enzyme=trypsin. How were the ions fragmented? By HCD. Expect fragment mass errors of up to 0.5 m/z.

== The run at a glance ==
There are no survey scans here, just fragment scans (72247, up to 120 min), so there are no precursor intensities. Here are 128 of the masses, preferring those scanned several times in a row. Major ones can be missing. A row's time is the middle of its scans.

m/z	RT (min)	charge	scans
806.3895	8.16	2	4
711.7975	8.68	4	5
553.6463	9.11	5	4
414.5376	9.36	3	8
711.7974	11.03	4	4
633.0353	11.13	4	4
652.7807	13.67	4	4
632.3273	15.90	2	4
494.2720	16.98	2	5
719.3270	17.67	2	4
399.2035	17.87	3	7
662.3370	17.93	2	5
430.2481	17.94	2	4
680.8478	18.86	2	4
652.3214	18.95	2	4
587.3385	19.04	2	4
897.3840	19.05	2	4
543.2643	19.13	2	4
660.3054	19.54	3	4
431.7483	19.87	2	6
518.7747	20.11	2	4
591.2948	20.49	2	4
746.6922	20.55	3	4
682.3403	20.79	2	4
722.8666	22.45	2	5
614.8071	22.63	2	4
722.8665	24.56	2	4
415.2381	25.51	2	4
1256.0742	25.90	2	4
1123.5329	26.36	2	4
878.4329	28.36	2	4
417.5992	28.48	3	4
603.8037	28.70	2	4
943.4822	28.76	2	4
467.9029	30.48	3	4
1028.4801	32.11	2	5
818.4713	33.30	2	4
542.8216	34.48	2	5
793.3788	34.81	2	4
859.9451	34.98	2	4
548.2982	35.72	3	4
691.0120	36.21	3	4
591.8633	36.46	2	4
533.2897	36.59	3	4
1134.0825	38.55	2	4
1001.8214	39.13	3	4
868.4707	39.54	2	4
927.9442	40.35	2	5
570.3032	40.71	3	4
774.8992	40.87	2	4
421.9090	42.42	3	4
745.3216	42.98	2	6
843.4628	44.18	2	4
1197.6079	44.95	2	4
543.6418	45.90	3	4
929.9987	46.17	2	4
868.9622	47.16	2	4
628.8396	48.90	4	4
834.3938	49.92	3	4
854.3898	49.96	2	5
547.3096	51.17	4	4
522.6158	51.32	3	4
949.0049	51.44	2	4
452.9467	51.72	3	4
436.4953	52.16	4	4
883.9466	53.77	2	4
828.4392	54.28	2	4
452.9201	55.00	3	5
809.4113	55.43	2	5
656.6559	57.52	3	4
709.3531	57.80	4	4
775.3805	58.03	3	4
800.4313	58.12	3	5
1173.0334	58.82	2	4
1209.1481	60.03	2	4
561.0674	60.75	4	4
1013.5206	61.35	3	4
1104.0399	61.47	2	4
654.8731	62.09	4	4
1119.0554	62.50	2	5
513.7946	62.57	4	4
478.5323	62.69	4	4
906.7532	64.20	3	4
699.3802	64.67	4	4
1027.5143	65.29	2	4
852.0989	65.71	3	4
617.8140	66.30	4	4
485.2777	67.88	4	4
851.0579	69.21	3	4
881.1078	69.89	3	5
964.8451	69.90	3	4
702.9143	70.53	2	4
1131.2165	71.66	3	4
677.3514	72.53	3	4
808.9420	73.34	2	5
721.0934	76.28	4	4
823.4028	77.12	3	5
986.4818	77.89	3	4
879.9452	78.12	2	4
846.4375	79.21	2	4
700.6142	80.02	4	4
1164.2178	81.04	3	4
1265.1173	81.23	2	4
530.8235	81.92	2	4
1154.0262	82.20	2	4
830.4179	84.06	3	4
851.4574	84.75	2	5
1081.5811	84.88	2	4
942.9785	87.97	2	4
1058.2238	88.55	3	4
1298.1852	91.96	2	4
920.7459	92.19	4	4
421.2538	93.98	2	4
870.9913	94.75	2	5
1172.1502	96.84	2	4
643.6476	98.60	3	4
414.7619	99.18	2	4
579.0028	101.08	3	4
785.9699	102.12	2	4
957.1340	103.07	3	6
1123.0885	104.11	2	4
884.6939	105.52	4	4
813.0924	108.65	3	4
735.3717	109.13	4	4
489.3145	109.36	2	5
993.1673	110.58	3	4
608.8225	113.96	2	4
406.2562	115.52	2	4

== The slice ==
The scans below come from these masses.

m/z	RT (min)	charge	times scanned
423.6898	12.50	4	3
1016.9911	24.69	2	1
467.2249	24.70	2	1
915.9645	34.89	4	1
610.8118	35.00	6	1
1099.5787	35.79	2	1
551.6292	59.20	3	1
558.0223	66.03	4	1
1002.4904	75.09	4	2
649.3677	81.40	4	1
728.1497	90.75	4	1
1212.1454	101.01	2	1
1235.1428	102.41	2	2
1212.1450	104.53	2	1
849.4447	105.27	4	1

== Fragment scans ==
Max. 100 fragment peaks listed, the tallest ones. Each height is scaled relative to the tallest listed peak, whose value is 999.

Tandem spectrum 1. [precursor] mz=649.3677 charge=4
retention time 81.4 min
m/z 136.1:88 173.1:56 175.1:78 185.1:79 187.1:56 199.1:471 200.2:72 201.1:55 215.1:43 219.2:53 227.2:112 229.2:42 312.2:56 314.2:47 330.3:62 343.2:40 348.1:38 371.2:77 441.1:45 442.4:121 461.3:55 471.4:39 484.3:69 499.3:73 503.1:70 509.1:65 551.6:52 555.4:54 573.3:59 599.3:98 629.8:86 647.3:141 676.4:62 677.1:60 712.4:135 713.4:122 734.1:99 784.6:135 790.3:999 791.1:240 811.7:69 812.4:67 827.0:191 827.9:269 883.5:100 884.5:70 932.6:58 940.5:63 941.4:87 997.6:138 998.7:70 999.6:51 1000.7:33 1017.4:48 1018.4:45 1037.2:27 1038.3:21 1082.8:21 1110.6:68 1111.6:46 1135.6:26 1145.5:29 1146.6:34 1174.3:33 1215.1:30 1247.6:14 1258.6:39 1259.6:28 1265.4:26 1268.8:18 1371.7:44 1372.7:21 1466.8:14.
Peaks accounted for:
m/z 175.1: y1 +R
m/z 371.2: y3 +PV
m/z 647.3: y5 +YL
m/z 883.5: y7 +HV
m/z 442.4: y7++
m/z 997.6: y8 +N
m/z 499.3: y8++
m/z 676.4: y11++ +QLI
m/z 790.3: y20+++
m/z 827.9: y21+++ +I
m/z 227.2: b2 +II
m/z 314.2: b3 +S
m/z 932.6: b8
m/z 1371.7: b12
m/z 199.1: a2
m/z 734.1: y12++ or b13-H2O++
m/z 136.1: imm Y
m/z 884.5: y7 isotope
m/z 998.7: y8 isotope
m/z 1372.7: b12 isotope
Peptide matches:
#1 IISLGREYPVDQLINHVYLPVR 0.99

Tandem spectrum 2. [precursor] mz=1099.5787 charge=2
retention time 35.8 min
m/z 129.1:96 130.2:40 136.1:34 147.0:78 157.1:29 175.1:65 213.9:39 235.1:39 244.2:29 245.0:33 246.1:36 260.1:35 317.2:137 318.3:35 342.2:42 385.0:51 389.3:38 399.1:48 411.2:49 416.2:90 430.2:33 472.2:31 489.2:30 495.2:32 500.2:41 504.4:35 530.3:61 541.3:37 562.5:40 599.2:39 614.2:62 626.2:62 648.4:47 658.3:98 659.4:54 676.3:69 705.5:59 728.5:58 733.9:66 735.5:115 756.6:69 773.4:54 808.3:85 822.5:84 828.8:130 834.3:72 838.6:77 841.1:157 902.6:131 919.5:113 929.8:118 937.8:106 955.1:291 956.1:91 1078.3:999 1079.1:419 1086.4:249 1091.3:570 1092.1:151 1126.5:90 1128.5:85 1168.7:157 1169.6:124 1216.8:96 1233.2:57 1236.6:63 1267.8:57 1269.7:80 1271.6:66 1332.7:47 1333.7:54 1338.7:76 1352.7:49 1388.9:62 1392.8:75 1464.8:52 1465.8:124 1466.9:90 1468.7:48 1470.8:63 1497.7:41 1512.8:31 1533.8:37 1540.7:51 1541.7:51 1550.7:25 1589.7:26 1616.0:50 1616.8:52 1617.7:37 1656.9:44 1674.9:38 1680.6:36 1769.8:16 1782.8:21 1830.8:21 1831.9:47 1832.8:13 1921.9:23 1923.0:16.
Peaks accounted for:
m/z 147.0: y1 +K
m/z 260.1: y2 +I
m/z 317.2: y3 +G
m/z 416.2: y4 +V
m/z 530.3: y5 +N
m/z 658.3: y6 +Q
m/z 773.4: y7 +D
m/z 902.6: y8 +E
m/z 1470.8: y13
m/z 1656.9: y15 +AD
m/z 828.8: y15++
m/z 1769.8: y16 +L
m/z 728.5: b7
m/z 1540.7: b14
m/z 1782.8: b16 +QN
m/z 129.1: y1-H2O
m/z 399.1: y4-NH3
m/z 1126.5: y10-H2O
m/z 411.2: b4-H2O
m/z 1921.9: b18-NH3
m/z 1512.8: a14
m/z 659.4: y6 isotope
m/z 1541.7: b14 isotope
m/z 1923.0: b18-NH3 isotope
Peptide matches:
#1 [Carbamyl]-VASKLADLRGQNEDQNVGIK 0.85

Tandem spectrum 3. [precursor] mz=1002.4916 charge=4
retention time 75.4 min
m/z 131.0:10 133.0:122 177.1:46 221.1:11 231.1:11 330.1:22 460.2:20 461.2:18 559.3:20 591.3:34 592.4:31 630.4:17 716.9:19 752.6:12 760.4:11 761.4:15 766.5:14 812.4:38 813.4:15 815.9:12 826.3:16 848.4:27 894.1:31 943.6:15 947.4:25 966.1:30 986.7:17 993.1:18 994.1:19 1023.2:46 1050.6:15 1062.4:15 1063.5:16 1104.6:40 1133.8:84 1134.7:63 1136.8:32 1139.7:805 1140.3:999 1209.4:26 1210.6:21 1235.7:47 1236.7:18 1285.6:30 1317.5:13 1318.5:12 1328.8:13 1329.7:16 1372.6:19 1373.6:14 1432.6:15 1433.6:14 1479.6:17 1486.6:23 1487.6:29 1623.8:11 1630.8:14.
Peaks accounted for: no ion series assigned
Peptide matches: no peptide assigned

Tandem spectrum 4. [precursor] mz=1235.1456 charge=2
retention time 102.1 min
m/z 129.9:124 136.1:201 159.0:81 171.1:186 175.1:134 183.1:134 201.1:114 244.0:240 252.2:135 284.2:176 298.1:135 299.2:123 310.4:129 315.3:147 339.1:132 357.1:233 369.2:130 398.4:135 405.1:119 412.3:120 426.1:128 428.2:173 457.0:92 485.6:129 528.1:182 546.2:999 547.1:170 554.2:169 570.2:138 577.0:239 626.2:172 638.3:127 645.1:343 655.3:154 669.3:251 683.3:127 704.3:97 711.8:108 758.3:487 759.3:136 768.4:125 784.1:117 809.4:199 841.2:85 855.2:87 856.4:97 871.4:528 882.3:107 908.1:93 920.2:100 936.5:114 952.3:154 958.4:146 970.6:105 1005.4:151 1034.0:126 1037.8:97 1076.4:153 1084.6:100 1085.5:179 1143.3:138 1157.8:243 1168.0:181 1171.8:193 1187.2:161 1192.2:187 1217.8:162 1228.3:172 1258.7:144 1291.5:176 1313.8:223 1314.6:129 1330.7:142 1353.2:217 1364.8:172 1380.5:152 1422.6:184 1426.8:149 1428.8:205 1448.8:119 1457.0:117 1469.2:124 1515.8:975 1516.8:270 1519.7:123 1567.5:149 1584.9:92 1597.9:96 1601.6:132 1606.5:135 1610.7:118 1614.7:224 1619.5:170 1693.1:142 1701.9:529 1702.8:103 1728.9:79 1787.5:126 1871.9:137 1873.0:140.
Peaks accounted for:
m/z 175.1: y1 +R
m/z 546.2: y5
m/z 645.1: y6 +V
m/z 758.3: y7 +L
m/z 871.4: y8 +I
m/z 970.6: y9 +V
m/z 1085.5: y10 +D
m/z 1313.8: y12 +ID
m/z 1428.8: y13 +D
m/z 1515.8: y14 +S
m/z 1614.7: y15 +V
m/z 1701.9: y16 +S
m/z 908.1: y17++ +L
m/z 1871.9: y18 +G
m/z 171.1: b2 +VA
m/z 284.2: b3 +L
m/z 412.3: b4 +Q
m/z 655.3: b7 +DAG
m/z 768.4: b8 +L
m/z 528.1: y5-H2O
m/z 638.3: b7-NH3
m/z 570.2: a6
m/z 936.5: b10-H2O or y18++
m/z 547.1: y5 isotope
m/z 759.3: y7 isotope
m/z 1516.8: y14 isotope
m/z 1702.8: y16 isotope
m/z 1873.0: y18 isotope
Peptide matches:
#1 VALQDAGLSVSDIDDVILVGGQT[Formyl]R 0.85

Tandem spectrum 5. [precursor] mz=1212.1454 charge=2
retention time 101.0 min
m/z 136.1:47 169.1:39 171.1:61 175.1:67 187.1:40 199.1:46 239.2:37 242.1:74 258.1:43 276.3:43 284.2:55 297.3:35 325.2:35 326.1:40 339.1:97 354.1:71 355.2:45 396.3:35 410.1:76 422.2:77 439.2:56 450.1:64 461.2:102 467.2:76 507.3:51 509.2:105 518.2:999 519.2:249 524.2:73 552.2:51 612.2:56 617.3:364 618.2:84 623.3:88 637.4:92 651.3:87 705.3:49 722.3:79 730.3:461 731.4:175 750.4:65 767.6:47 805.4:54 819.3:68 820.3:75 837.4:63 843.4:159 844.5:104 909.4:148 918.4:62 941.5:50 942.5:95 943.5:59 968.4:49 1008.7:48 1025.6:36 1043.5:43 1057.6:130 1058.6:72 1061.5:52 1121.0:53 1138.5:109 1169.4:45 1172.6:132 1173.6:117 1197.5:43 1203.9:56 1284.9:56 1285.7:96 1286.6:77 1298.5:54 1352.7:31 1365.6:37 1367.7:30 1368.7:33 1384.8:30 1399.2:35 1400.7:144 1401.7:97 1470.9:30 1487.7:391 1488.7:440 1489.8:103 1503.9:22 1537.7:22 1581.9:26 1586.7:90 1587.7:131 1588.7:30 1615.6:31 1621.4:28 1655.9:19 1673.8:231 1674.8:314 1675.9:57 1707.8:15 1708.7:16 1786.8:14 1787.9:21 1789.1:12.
Relative to scan 4, this peptide measures about 46.00 Da lighter. Recurring here: scan 4's b2, b3 and y1.
Peaks accounted for:
m/z 175.1: y1 +R
m/z 276.3: y2 +T
m/z 461.2: y4 +GQ
m/z 518.2: y5 +G
m/z 617.3: y6 +V
m/z 730.3: y7 +L
m/z 843.4: y8 +I
m/z 942.5: y9 +V
m/z 1057.6: y10 +D
m/z 1172.6: y11 +D
m/z 1285.7: y12 +I
m/z 1400.7: y13 +D
m/z 1487.7: y14 +S
m/z 1586.7: y15 +V
m/z 1673.8: y16 +S
m/z 171.1: b2 +VA
m/z 284.2: b3 +L
m/z 509.2: b5 +QD[Dehydrated]
m/z 637.4: b7 +AG
m/z 750.4: b8 +L
m/z 837.4: b9 +S
m/z 1138.5: b12 +VSD
m/z 258.1: y2-H2O
m/z 1655.9: y16-H2O
m/z 819.3: b9-H2O
m/z 820.3: b9-NH3
m/z 918.4: b10-H2O
m/z 552.2: a6
m/z 722.3: a8
m/z 519.2: y5 isotope
m/z 618.2: y6 isotope
m/z 731.4: y7 isotope
m/z 844.5: y8 isotope
m/z 943.5: y9 isotope
m/z 1058.6: y10 isotope
m/z 1173.6: y11 isotope
m/z 1286.6: y12 isotope
m/z 1401.7: y13 isotope
m/z 1488.7: y14 isotope
Peptide matches:
#1 VALQD[Dehydrated]AGLSVSDIDDVILVGGQTR 0.85

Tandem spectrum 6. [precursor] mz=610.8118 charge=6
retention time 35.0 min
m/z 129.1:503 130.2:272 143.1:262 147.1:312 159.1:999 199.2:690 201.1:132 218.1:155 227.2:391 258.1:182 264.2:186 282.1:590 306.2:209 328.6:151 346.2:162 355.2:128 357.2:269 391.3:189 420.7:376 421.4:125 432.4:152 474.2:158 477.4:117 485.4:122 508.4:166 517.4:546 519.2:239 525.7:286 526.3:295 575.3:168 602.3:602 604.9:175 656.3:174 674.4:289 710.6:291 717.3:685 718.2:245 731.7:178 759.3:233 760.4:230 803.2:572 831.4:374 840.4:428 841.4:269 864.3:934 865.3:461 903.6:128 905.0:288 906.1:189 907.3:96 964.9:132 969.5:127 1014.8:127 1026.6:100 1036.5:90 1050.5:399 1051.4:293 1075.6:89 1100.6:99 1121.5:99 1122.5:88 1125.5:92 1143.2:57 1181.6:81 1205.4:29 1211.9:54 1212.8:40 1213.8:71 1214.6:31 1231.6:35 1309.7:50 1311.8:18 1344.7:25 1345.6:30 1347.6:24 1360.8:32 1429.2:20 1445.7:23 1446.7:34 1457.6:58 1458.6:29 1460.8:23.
Peaks accounted for:
m/z 147.1: y1 +K
m/z 218.1: y2 +A
m/z 432.4: y4 +TI
m/z 519.2: y5 +S
m/z 656.3: y6 +H
m/z 840.4: y8 +PS
m/z 420.7: y8++
m/z 477.4: y9++ +L
m/z 1181.6: y11 +DL
m/z 1309.7: y12 +K
m/z 905.0: y16++
m/z 1143.2: y20++
m/z 1211.9: y21++ +H
m/z 964.9: y26+++
m/z 201.1: b2 +LS
m/z 258.1: b3 +G
m/z 129.1: y1-H2O
m/z 474.2: b5-H2O
m/z 1121.5: b11-H2O
m/z 1347.6: a13
m/z 841.4: y8 isotope
m/z 1122.5: b11-H2O isotope
Peptide matches:
#1 LSGHPEFEAGNVHTDFIPQHHKDLLPSHSTIAK 0.99

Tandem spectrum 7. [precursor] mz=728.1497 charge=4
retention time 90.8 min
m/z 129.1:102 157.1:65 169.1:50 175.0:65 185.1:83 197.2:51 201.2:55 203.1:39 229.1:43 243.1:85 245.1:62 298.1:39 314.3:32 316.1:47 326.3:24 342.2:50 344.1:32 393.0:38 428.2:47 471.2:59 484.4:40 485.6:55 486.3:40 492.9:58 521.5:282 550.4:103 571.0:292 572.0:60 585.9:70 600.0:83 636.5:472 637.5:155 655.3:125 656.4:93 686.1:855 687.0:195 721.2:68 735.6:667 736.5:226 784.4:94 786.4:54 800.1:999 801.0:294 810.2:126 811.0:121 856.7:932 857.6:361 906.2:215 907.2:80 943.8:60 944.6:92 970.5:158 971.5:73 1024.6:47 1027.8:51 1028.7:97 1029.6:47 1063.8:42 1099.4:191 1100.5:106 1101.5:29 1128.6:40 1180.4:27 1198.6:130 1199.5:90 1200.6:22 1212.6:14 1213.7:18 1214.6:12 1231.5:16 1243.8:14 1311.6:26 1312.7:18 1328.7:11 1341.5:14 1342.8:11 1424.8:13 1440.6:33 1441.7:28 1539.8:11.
Peaks accounted for:
m/z 175.0: y1 +R
m/z 484.4: y4 +PLV
m/z 243.1: y4++
m/z 492.9: y9++
m/z 521.5: y10++ +G
m/z 571.0: y11++ +V
m/z 636.5: y12++ +M
m/z 735.6: y14++ +VV
m/z 800.1: y15++ +E
m/z 856.7: y16++ +L
m/z 906.2: y17++ +V
m/z 1063.8: y20++ +ADE
m/z 185.1: b2 +AL
m/z 428.2: b4 +KD
m/z 655.3: b7 +AGV
m/z 784.4: b8 +E
m/z 393.0: b8++
m/z 1099.4: b11 +ADE
m/z 550.4: b11++
m/z 1198.6: b12 +V
m/z 600.0: b12++
m/z 1311.6: b13 +L
m/z 1440.6: b14 +E
m/z 1539.8: b15 +V
m/z 1024.6: y10-NH3
m/z 686.1: y13++ or y19+++
m/z 970.5: b10 or y18++
m/z 1100.5: b11 isotope
m/z 1199.5: b12 isotope
m/z 1312.7: b13 isotope
m/z 1441.7: b14 isotope
Peptide matches:
#1 ALKDAGVEADEVLEVVMVGGSTRVPLVR 0.99

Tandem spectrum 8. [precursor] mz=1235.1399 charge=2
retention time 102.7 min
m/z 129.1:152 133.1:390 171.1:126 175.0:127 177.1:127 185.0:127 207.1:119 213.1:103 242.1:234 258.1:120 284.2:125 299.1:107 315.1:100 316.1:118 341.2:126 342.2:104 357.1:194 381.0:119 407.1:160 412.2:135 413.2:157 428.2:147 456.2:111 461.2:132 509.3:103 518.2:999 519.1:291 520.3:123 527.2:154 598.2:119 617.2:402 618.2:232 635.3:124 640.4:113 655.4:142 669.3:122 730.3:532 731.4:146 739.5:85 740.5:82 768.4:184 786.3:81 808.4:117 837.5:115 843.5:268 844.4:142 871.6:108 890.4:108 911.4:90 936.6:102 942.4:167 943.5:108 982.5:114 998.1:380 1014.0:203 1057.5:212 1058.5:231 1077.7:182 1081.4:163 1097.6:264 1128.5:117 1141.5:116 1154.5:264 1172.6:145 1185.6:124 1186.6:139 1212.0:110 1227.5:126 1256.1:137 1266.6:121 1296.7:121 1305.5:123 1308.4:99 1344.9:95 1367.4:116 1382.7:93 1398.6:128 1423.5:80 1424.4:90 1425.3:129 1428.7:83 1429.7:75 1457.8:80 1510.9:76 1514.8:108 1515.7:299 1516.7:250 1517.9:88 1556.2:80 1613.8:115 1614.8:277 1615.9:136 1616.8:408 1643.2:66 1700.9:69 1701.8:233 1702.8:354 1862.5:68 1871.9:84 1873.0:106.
The same precursor as scan 4. A modification may sit on another residue here, which would move the fragments between the two sites. Shared peaks include scan 4's b4, b7, b8, y1, y14, y15, y16 and y18.
Peaks accounted for:
m/z 175.0: y1 +R
m/z 461.2: y4 +GQT
m/z 518.2: y5 +G
m/z 617.2: y6 +V
m/z 730.3: y7 +L
m/z 843.5: y8 +I
m/z 942.4: y9 +V
m/z 1057.5: y10 +D
m/z 1172.6: y11 +D
m/z 1515.7: y14 +S[Formyl]DI
m/z 1614.8: y15 +V
m/z 1701.8: y16 +S
m/z 1871.9: y18 +GL
m/z 1185.6: y23++
m/z 171.1: b2 +VA
m/z 284.2: b3 +L
m/z 412.2: b4 +Q
m/z 527.2: b5 +D
m/z 598.2: b6 +A
m/z 655.4: b7 +G
m/z 768.4: b8 +L
m/z 258.1: y2-H2O
m/z 1154.5: y11-H2O
m/z 1382.7: y13-H2O
m/z 509.3: b5-H2O
m/z 936.6: y18++ or b10-H2O
m/z 519.1: y5 isotope
m/z 731.4: y7 isotope
m/z 844.4: y8 isotope
m/z 943.5: y9 isotope
m/z 1516.7: y14 isotope
m/z 1615.9: y15 isotope
m/z 1873.0: y18 isotope
Peptide matches:
#1 VALQDAGLSVS[Formyl]DIDDVILVGGQTR 0.75

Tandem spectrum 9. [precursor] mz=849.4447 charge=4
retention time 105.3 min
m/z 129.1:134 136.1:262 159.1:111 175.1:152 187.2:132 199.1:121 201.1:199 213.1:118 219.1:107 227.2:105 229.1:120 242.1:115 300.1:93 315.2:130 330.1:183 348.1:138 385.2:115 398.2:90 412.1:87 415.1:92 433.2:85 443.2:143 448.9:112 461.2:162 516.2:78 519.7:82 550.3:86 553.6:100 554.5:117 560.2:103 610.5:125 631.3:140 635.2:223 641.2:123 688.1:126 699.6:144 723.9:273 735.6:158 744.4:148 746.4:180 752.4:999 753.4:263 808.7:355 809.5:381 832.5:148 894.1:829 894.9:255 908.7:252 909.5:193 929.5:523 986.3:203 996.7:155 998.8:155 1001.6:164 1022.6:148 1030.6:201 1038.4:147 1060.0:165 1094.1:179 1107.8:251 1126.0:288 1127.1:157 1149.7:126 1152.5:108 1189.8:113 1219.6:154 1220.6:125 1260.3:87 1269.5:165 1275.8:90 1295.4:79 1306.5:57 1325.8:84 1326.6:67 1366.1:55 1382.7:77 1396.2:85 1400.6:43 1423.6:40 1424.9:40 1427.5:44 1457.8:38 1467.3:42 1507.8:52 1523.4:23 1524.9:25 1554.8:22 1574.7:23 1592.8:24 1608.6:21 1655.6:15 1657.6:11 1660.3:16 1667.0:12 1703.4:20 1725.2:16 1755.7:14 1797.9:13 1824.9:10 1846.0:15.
Peaks accounted for:
m/z 175.1: y1 +R
m/z 723.9: y12++
m/z 752.4: y13++ +G
m/z 808.7: y14++ +L
m/z 894.1: y16++ +GL
m/z 929.5: y17++ +A
m/z 986.3: y18++ +L
m/z 1107.8: y21++ +GGE
m/z 1325.8: y25++
m/z 1382.7: y26++ +L
m/z 1467.3: y28++ +VA
m/z 1574.7: y30++ +TI
m/z 348.1: b3 +DMT
m/z 461.2: b4 +I
m/z 560.2: b5 +V
m/z 631.3: b6 +A
m/z 744.4: b7 +L
m/z 1423.6: b14
m/z 229.1: b2-H2O
m/z 330.1: b3-H2O
m/z 443.2: b4-H2O
m/z 1219.6: b12-H2O
m/z 219.1: a2
m/z 433.2: a4
m/z 1152.5: a11
m/z 136.1: imm Y
m/z 1220.6: b12-H2O isotope
Peptide matches:
#1 DMTIVALTGYDGGELAGLLGPQDVEIRIPSHR isolated at M+1 0.90

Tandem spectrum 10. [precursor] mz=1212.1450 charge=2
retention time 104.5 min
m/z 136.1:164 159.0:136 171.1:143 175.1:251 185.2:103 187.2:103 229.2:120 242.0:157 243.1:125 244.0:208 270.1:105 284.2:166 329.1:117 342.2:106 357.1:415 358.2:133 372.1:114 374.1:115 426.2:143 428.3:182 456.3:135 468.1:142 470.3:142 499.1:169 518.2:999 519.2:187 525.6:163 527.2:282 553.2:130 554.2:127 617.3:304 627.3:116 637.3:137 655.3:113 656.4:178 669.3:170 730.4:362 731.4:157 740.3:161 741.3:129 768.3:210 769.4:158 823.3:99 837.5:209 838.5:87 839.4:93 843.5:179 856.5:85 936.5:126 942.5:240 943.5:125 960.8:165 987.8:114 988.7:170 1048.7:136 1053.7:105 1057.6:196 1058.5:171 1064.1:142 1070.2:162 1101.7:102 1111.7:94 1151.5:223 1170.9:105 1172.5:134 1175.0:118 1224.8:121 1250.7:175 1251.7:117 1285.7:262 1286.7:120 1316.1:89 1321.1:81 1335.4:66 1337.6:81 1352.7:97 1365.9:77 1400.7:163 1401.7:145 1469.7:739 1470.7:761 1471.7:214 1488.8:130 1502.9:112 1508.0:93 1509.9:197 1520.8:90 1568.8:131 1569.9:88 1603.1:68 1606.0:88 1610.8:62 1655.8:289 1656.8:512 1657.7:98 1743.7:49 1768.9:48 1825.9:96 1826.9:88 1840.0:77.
The same precursor as scan 5, but 4 min later. A modification may sit on another residue here, which would move the fragments between the two sites. Recurring here: that scan's y6, y7, y8, y9, y10, y11, y12 and y13.
Peaks accounted for:
m/z 175.1: y1 +R
m/z 518.2: y5
m/z 617.3: y6 +V
m/z 730.4: y7 +L
m/z 843.5: y8 +I
m/z 942.5: y9 +V
m/z 1057.6: y10 +D
m/z 1172.5: y11 +D
m/z 1285.7: y12 +I
m/z 1400.7: y13 +D
m/z 1469.7: y14 +S[Dehydrated]
m/z 1568.8: y15 +V
m/z 1655.8: y16 +S
m/z 1768.9: y17 +L
m/z 1825.9: y18 +G
m/z 171.1: b2 +VA
m/z 284.2: b3 +L
m/z 527.2: b5 +QD
m/z 655.3: b7 +AG
m/z 768.3: b8 +L
m/z 637.3: b7-H2O
m/z 837.5: b9-H2O
m/z 936.5: b10-H2O
m/z 627.3: a7
m/z 740.3: a8
m/z 519.2: y5 isotope
m/z 731.4: y7 isotope
m/z 838.5: b9-H2O isotope
m/z 943.5: y9 isotope
m/z 1286.7: y12 isotope
m/z 1401.7: y13 isotope
m/z 1470.7: y14 isotope
m/z 1569.9: y15 isotope
m/z 1826.9: y18 isotope
Peptide matches:
#1 VALQDAGLSVS[Dehydrated]DIDDVILVGGQTR 0.60
#2 VALQDAGLSVSD[Dehydrated]IDDVILVGGQTR 0.30

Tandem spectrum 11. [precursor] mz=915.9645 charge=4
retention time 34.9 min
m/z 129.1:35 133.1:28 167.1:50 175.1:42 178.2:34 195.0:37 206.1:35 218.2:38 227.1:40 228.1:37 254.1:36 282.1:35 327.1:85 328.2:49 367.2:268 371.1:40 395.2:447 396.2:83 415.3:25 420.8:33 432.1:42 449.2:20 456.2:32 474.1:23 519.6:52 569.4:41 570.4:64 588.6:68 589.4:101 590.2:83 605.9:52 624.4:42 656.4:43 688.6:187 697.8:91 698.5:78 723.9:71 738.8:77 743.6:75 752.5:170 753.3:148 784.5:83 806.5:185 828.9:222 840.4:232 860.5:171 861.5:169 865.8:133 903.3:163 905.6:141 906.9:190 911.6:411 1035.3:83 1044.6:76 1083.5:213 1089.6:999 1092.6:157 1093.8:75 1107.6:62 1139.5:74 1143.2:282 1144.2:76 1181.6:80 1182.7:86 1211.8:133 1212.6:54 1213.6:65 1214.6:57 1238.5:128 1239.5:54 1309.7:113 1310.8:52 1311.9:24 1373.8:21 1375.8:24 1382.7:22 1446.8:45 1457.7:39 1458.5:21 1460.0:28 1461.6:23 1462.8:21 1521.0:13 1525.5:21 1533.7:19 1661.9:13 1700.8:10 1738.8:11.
Peaks accounted for:
m/z 218.2: y2 +AK
m/z 432.1: y4 +TI
m/z 656.4: y6 +HS
m/z 840.4: y8 +PS
m/z 420.8: y8++
m/z 1181.6: y11 +DLL
m/z 1309.7: y12 +K
m/z 723.9: y13++ +H
m/z 1035.3: y18++
m/z 1092.6: y19++ +D
m/z 1143.2: y20++ +T
m/z 1211.8: y21++ +H
m/z 1089.6: y29+++
m/z 395.2: b4
m/z 1139.5: b11
m/z 570.4: b11++
m/z 1238.5: b12 +V
m/z 1375.8: b13 +H
m/z 688.6: b13++
m/z 1738.8: b16 +TDF
m/z 1107.6: b20++
m/z 784.5: b21+++ +H
m/z 865.8: b23+++ +KD
m/z 903.3: b24+++ +L
m/z 129.1: y1-H2O
m/z 415.3: y4-NH3
m/z 367.2: a4
m/z 396.2: b4 isotope
m/z 1239.5: b12 isotope
m/z 1310.8: y12 isotope
Peptide matches:
#1 LSGHPEFEAGNVHTDFIPQHHKDLLPSHSTIAK isolated at M+1 0.85
#2 LSGHPEFEAGNVHTDFIPQ[Deamidated]HHKDLLPSHSTIAK 0.05

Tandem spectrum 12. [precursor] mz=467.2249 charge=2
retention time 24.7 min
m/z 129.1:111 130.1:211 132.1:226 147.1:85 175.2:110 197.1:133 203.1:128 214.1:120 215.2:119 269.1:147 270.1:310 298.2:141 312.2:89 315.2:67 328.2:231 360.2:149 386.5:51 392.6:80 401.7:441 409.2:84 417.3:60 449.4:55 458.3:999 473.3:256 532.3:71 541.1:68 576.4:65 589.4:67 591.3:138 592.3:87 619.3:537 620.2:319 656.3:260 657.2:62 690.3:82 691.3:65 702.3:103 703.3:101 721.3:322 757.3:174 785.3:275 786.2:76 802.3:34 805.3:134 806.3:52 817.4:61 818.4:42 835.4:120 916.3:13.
Peaks accounted for:
m/z 132.1: y1 +L
m/z 532.3: y4 +RDE
m/z 619.3: y5 +S
m/z 805.3: y6 +W
m/z 315.2: b2 +QW
m/z 802.3: b6
m/z 401.7: b6++
m/z 298.2: b2-NH3
m/z 541.1: b4-NH3
m/z 656.3: b5-NH3
m/z 785.3: b6-NH3
m/z 458.3: prec-H2O++
m/z 657.2: b5-NH3 isotope
m/z 786.2: b6-NH3 isotope
m/z 806.3: y6 isotope
Peptide matches:
#1 QWSRDEL 0.90

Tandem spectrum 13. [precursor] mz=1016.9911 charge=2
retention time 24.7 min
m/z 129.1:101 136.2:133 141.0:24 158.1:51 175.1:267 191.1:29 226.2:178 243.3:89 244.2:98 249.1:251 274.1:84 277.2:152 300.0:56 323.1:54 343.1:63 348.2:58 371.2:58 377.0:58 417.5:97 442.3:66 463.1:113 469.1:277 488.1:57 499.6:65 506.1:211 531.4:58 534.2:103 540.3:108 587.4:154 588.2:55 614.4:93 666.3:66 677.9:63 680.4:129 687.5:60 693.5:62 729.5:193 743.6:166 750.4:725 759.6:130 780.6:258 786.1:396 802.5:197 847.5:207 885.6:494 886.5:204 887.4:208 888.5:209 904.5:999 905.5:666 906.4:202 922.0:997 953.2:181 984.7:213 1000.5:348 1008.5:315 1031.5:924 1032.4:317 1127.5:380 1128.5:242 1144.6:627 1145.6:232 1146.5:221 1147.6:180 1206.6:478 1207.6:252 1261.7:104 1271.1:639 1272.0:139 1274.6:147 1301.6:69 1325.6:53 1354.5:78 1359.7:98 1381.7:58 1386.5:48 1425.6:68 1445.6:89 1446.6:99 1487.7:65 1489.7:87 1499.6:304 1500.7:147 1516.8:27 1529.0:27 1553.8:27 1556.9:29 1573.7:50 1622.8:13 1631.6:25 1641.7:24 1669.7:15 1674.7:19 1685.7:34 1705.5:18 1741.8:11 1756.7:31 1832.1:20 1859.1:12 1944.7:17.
Peaks accounted for:
m/z 175.1: y1 +R
m/z 274.1: y2 +V
m/z 506.1: y4 +TM
m/z 1031.5: y9
m/z 1146.5: y10 +D
m/z 1274.6: y11 +Q
m/z 1499.6: y13 +PQ
m/z 750.4: y13++
m/z 786.1: y14++ +A
m/z 1685.7: y15 +D
m/z 1756.7: y16 +A
m/z 277.2: b2 +YL
m/z 348.2: b3 +A
m/z 463.1: b4 +D
m/z 534.2: b5 +A
m/z 887.4: b8 +PQQ
m/z 158.1: y1-NH3
m/z 488.1: y4-H2O
m/z 1553.8: y14-NH3
m/z 1381.7: b13-H2O
m/z 1741.8: b16-H2O
m/z 249.1: a2
m/z 1032.4: y9 isotope
m/z 1147.6: y10 isotope
m/z 1500.7: y13 isotope
Peptide matches:
#1 YLADAPQQDPEGNKTMVR 0.99

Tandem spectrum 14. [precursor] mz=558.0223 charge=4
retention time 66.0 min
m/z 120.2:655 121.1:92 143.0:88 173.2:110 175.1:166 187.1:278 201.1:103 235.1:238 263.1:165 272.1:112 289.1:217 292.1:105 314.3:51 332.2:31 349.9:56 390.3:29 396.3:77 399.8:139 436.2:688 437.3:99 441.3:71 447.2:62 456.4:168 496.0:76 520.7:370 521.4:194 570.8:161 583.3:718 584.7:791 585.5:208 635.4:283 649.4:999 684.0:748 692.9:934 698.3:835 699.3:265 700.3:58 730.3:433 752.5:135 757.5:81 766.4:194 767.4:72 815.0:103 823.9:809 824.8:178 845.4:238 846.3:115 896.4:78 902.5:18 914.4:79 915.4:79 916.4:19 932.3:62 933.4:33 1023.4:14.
Peaks accounted for:
m/z 175.1: y1 +R
m/z 289.1: y2 +N
m/z 436.2: y3 +F
m/z 583.3: y4 +F
m/z 292.1: y4++
m/z 698.3: y5 +D
m/z 349.9: y5++
m/z 845.4: y6 +F
m/z 932.3: y7 +S
m/z 143.0: b3++ +ARG
m/z 399.8: b7++
m/z 456.4: b8++ +I
m/z 520.7: b9++ +E
m/z 584.7: b10++ +Q
m/z 390.3: b10+++
m/z 649.4: b11++ +E
m/z 692.9: b12++ +S
m/z 766.4: b13++ +F
m/z 823.9: b14++ +D
m/z 272.1: y2-NH3
m/z 914.4: y7-H2O
m/z 915.4: y7-NH3
m/z 396.3: b4-H2O
m/z 684.0: b12-H2O++
m/z 757.5: b13-H2O++
m/z 815.0: b14-H2O++
m/z 120.2: imm F
m/z 437.3: y3 isotope
m/z 699.3: y5 isotope
m/z 846.3: y6 isotope
m/z 916.4: y7-NH3 isotope
m/z 933.4: y7 isotope
Peptide matches:
#1 ARGELDRIEQESFDFFNR 0.99

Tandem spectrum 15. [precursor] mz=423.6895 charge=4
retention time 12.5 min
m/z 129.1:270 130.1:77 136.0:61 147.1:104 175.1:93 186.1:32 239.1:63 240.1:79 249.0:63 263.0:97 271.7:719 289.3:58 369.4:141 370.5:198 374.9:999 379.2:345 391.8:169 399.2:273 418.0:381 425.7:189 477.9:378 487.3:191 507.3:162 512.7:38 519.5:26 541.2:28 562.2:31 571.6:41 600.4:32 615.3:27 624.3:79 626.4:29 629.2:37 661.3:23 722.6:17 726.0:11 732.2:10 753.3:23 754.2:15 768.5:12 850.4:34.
Peaks accounted for: no ion series assigned
Peptide matches: no peptide assigned

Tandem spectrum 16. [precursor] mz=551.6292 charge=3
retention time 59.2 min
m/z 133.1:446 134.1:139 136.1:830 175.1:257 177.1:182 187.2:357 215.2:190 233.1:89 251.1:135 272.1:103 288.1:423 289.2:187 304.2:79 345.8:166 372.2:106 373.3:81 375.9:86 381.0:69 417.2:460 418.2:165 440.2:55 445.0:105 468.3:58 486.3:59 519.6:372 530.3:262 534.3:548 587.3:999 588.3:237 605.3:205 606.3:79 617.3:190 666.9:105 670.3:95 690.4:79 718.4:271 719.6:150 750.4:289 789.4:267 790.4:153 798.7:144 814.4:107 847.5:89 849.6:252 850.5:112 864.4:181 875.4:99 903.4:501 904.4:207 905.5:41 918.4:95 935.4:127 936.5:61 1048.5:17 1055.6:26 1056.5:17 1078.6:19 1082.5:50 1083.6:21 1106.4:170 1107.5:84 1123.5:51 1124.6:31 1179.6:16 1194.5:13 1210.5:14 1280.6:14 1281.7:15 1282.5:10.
Peaks accounted for:
m/z 175.1: y1 +R
m/z 288.1: y2 +L
m/z 417.2: y3 +E
m/z 530.3: y4 +I
m/z 587.3: y5 +G
m/z 750.4: y6 +Y
m/z 375.9: y6++
m/z 864.4: y7 +N
m/z 935.4: y8 +A
m/z 468.3: y8++
m/z 605.3: b5
m/z 718.4: b6 +L
m/z 789.4: b7 +A
m/z 903.4: b8 +N
m/z 1123.5: b10 +YG
m/z 918.4: y8-NH3
m/z 251.1: a2
m/z 690.4: a6
m/z 136.1: imm Y
m/z 418.2: y3 isotope
m/z 588.3: y5 isotope
m/z 606.3: b5 isotope
m/z 719.6: b6 isotope
m/z 790.4: b7 isotope
m/z 904.4: b8 isotope
m/z 936.5: y8 isotope
m/z 1124.6: b10 isotope
Peptide matches:
#1 YDRGILANYGIELR 0.99

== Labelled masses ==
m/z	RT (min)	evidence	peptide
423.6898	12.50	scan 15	unknown
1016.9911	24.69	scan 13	YLADAPQQDPEGNKTMVR
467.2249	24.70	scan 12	QWSRDEL
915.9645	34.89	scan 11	LSGHPEFEAGNVHTDFIPQHHKDLLPSHSTIAK isolated at M+1
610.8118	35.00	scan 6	LSGHPEFEAGNVHTDFIPQHHKDLLPSHSTIAK
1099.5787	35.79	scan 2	[Carbamyl]-VASKLADLRGQNEDQNVGIK
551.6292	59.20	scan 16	YDRGILANYGIELR
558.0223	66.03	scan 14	ARGELDRIEQESFDFFNR
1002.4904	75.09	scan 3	unknown
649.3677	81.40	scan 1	IISLGREYPVDQLINHVYLPVR
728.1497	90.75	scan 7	ALKDAGVEADEVLEVVMVGGSTRVPLVR
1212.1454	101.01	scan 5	VALQD[Dehydrated]AGLSVSDIDDVILVGGQTR
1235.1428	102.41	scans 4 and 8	VALQDAGLSVSDIDDVILVGGQT[Formyl]R
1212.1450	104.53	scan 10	VALQDAGLSVS[Dehydrated]DIDDVILVGGQTR (site uncertain)
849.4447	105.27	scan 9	DMTIVALTGYDGGELAGLLGPQDVEIRIPSHR isolated at M+1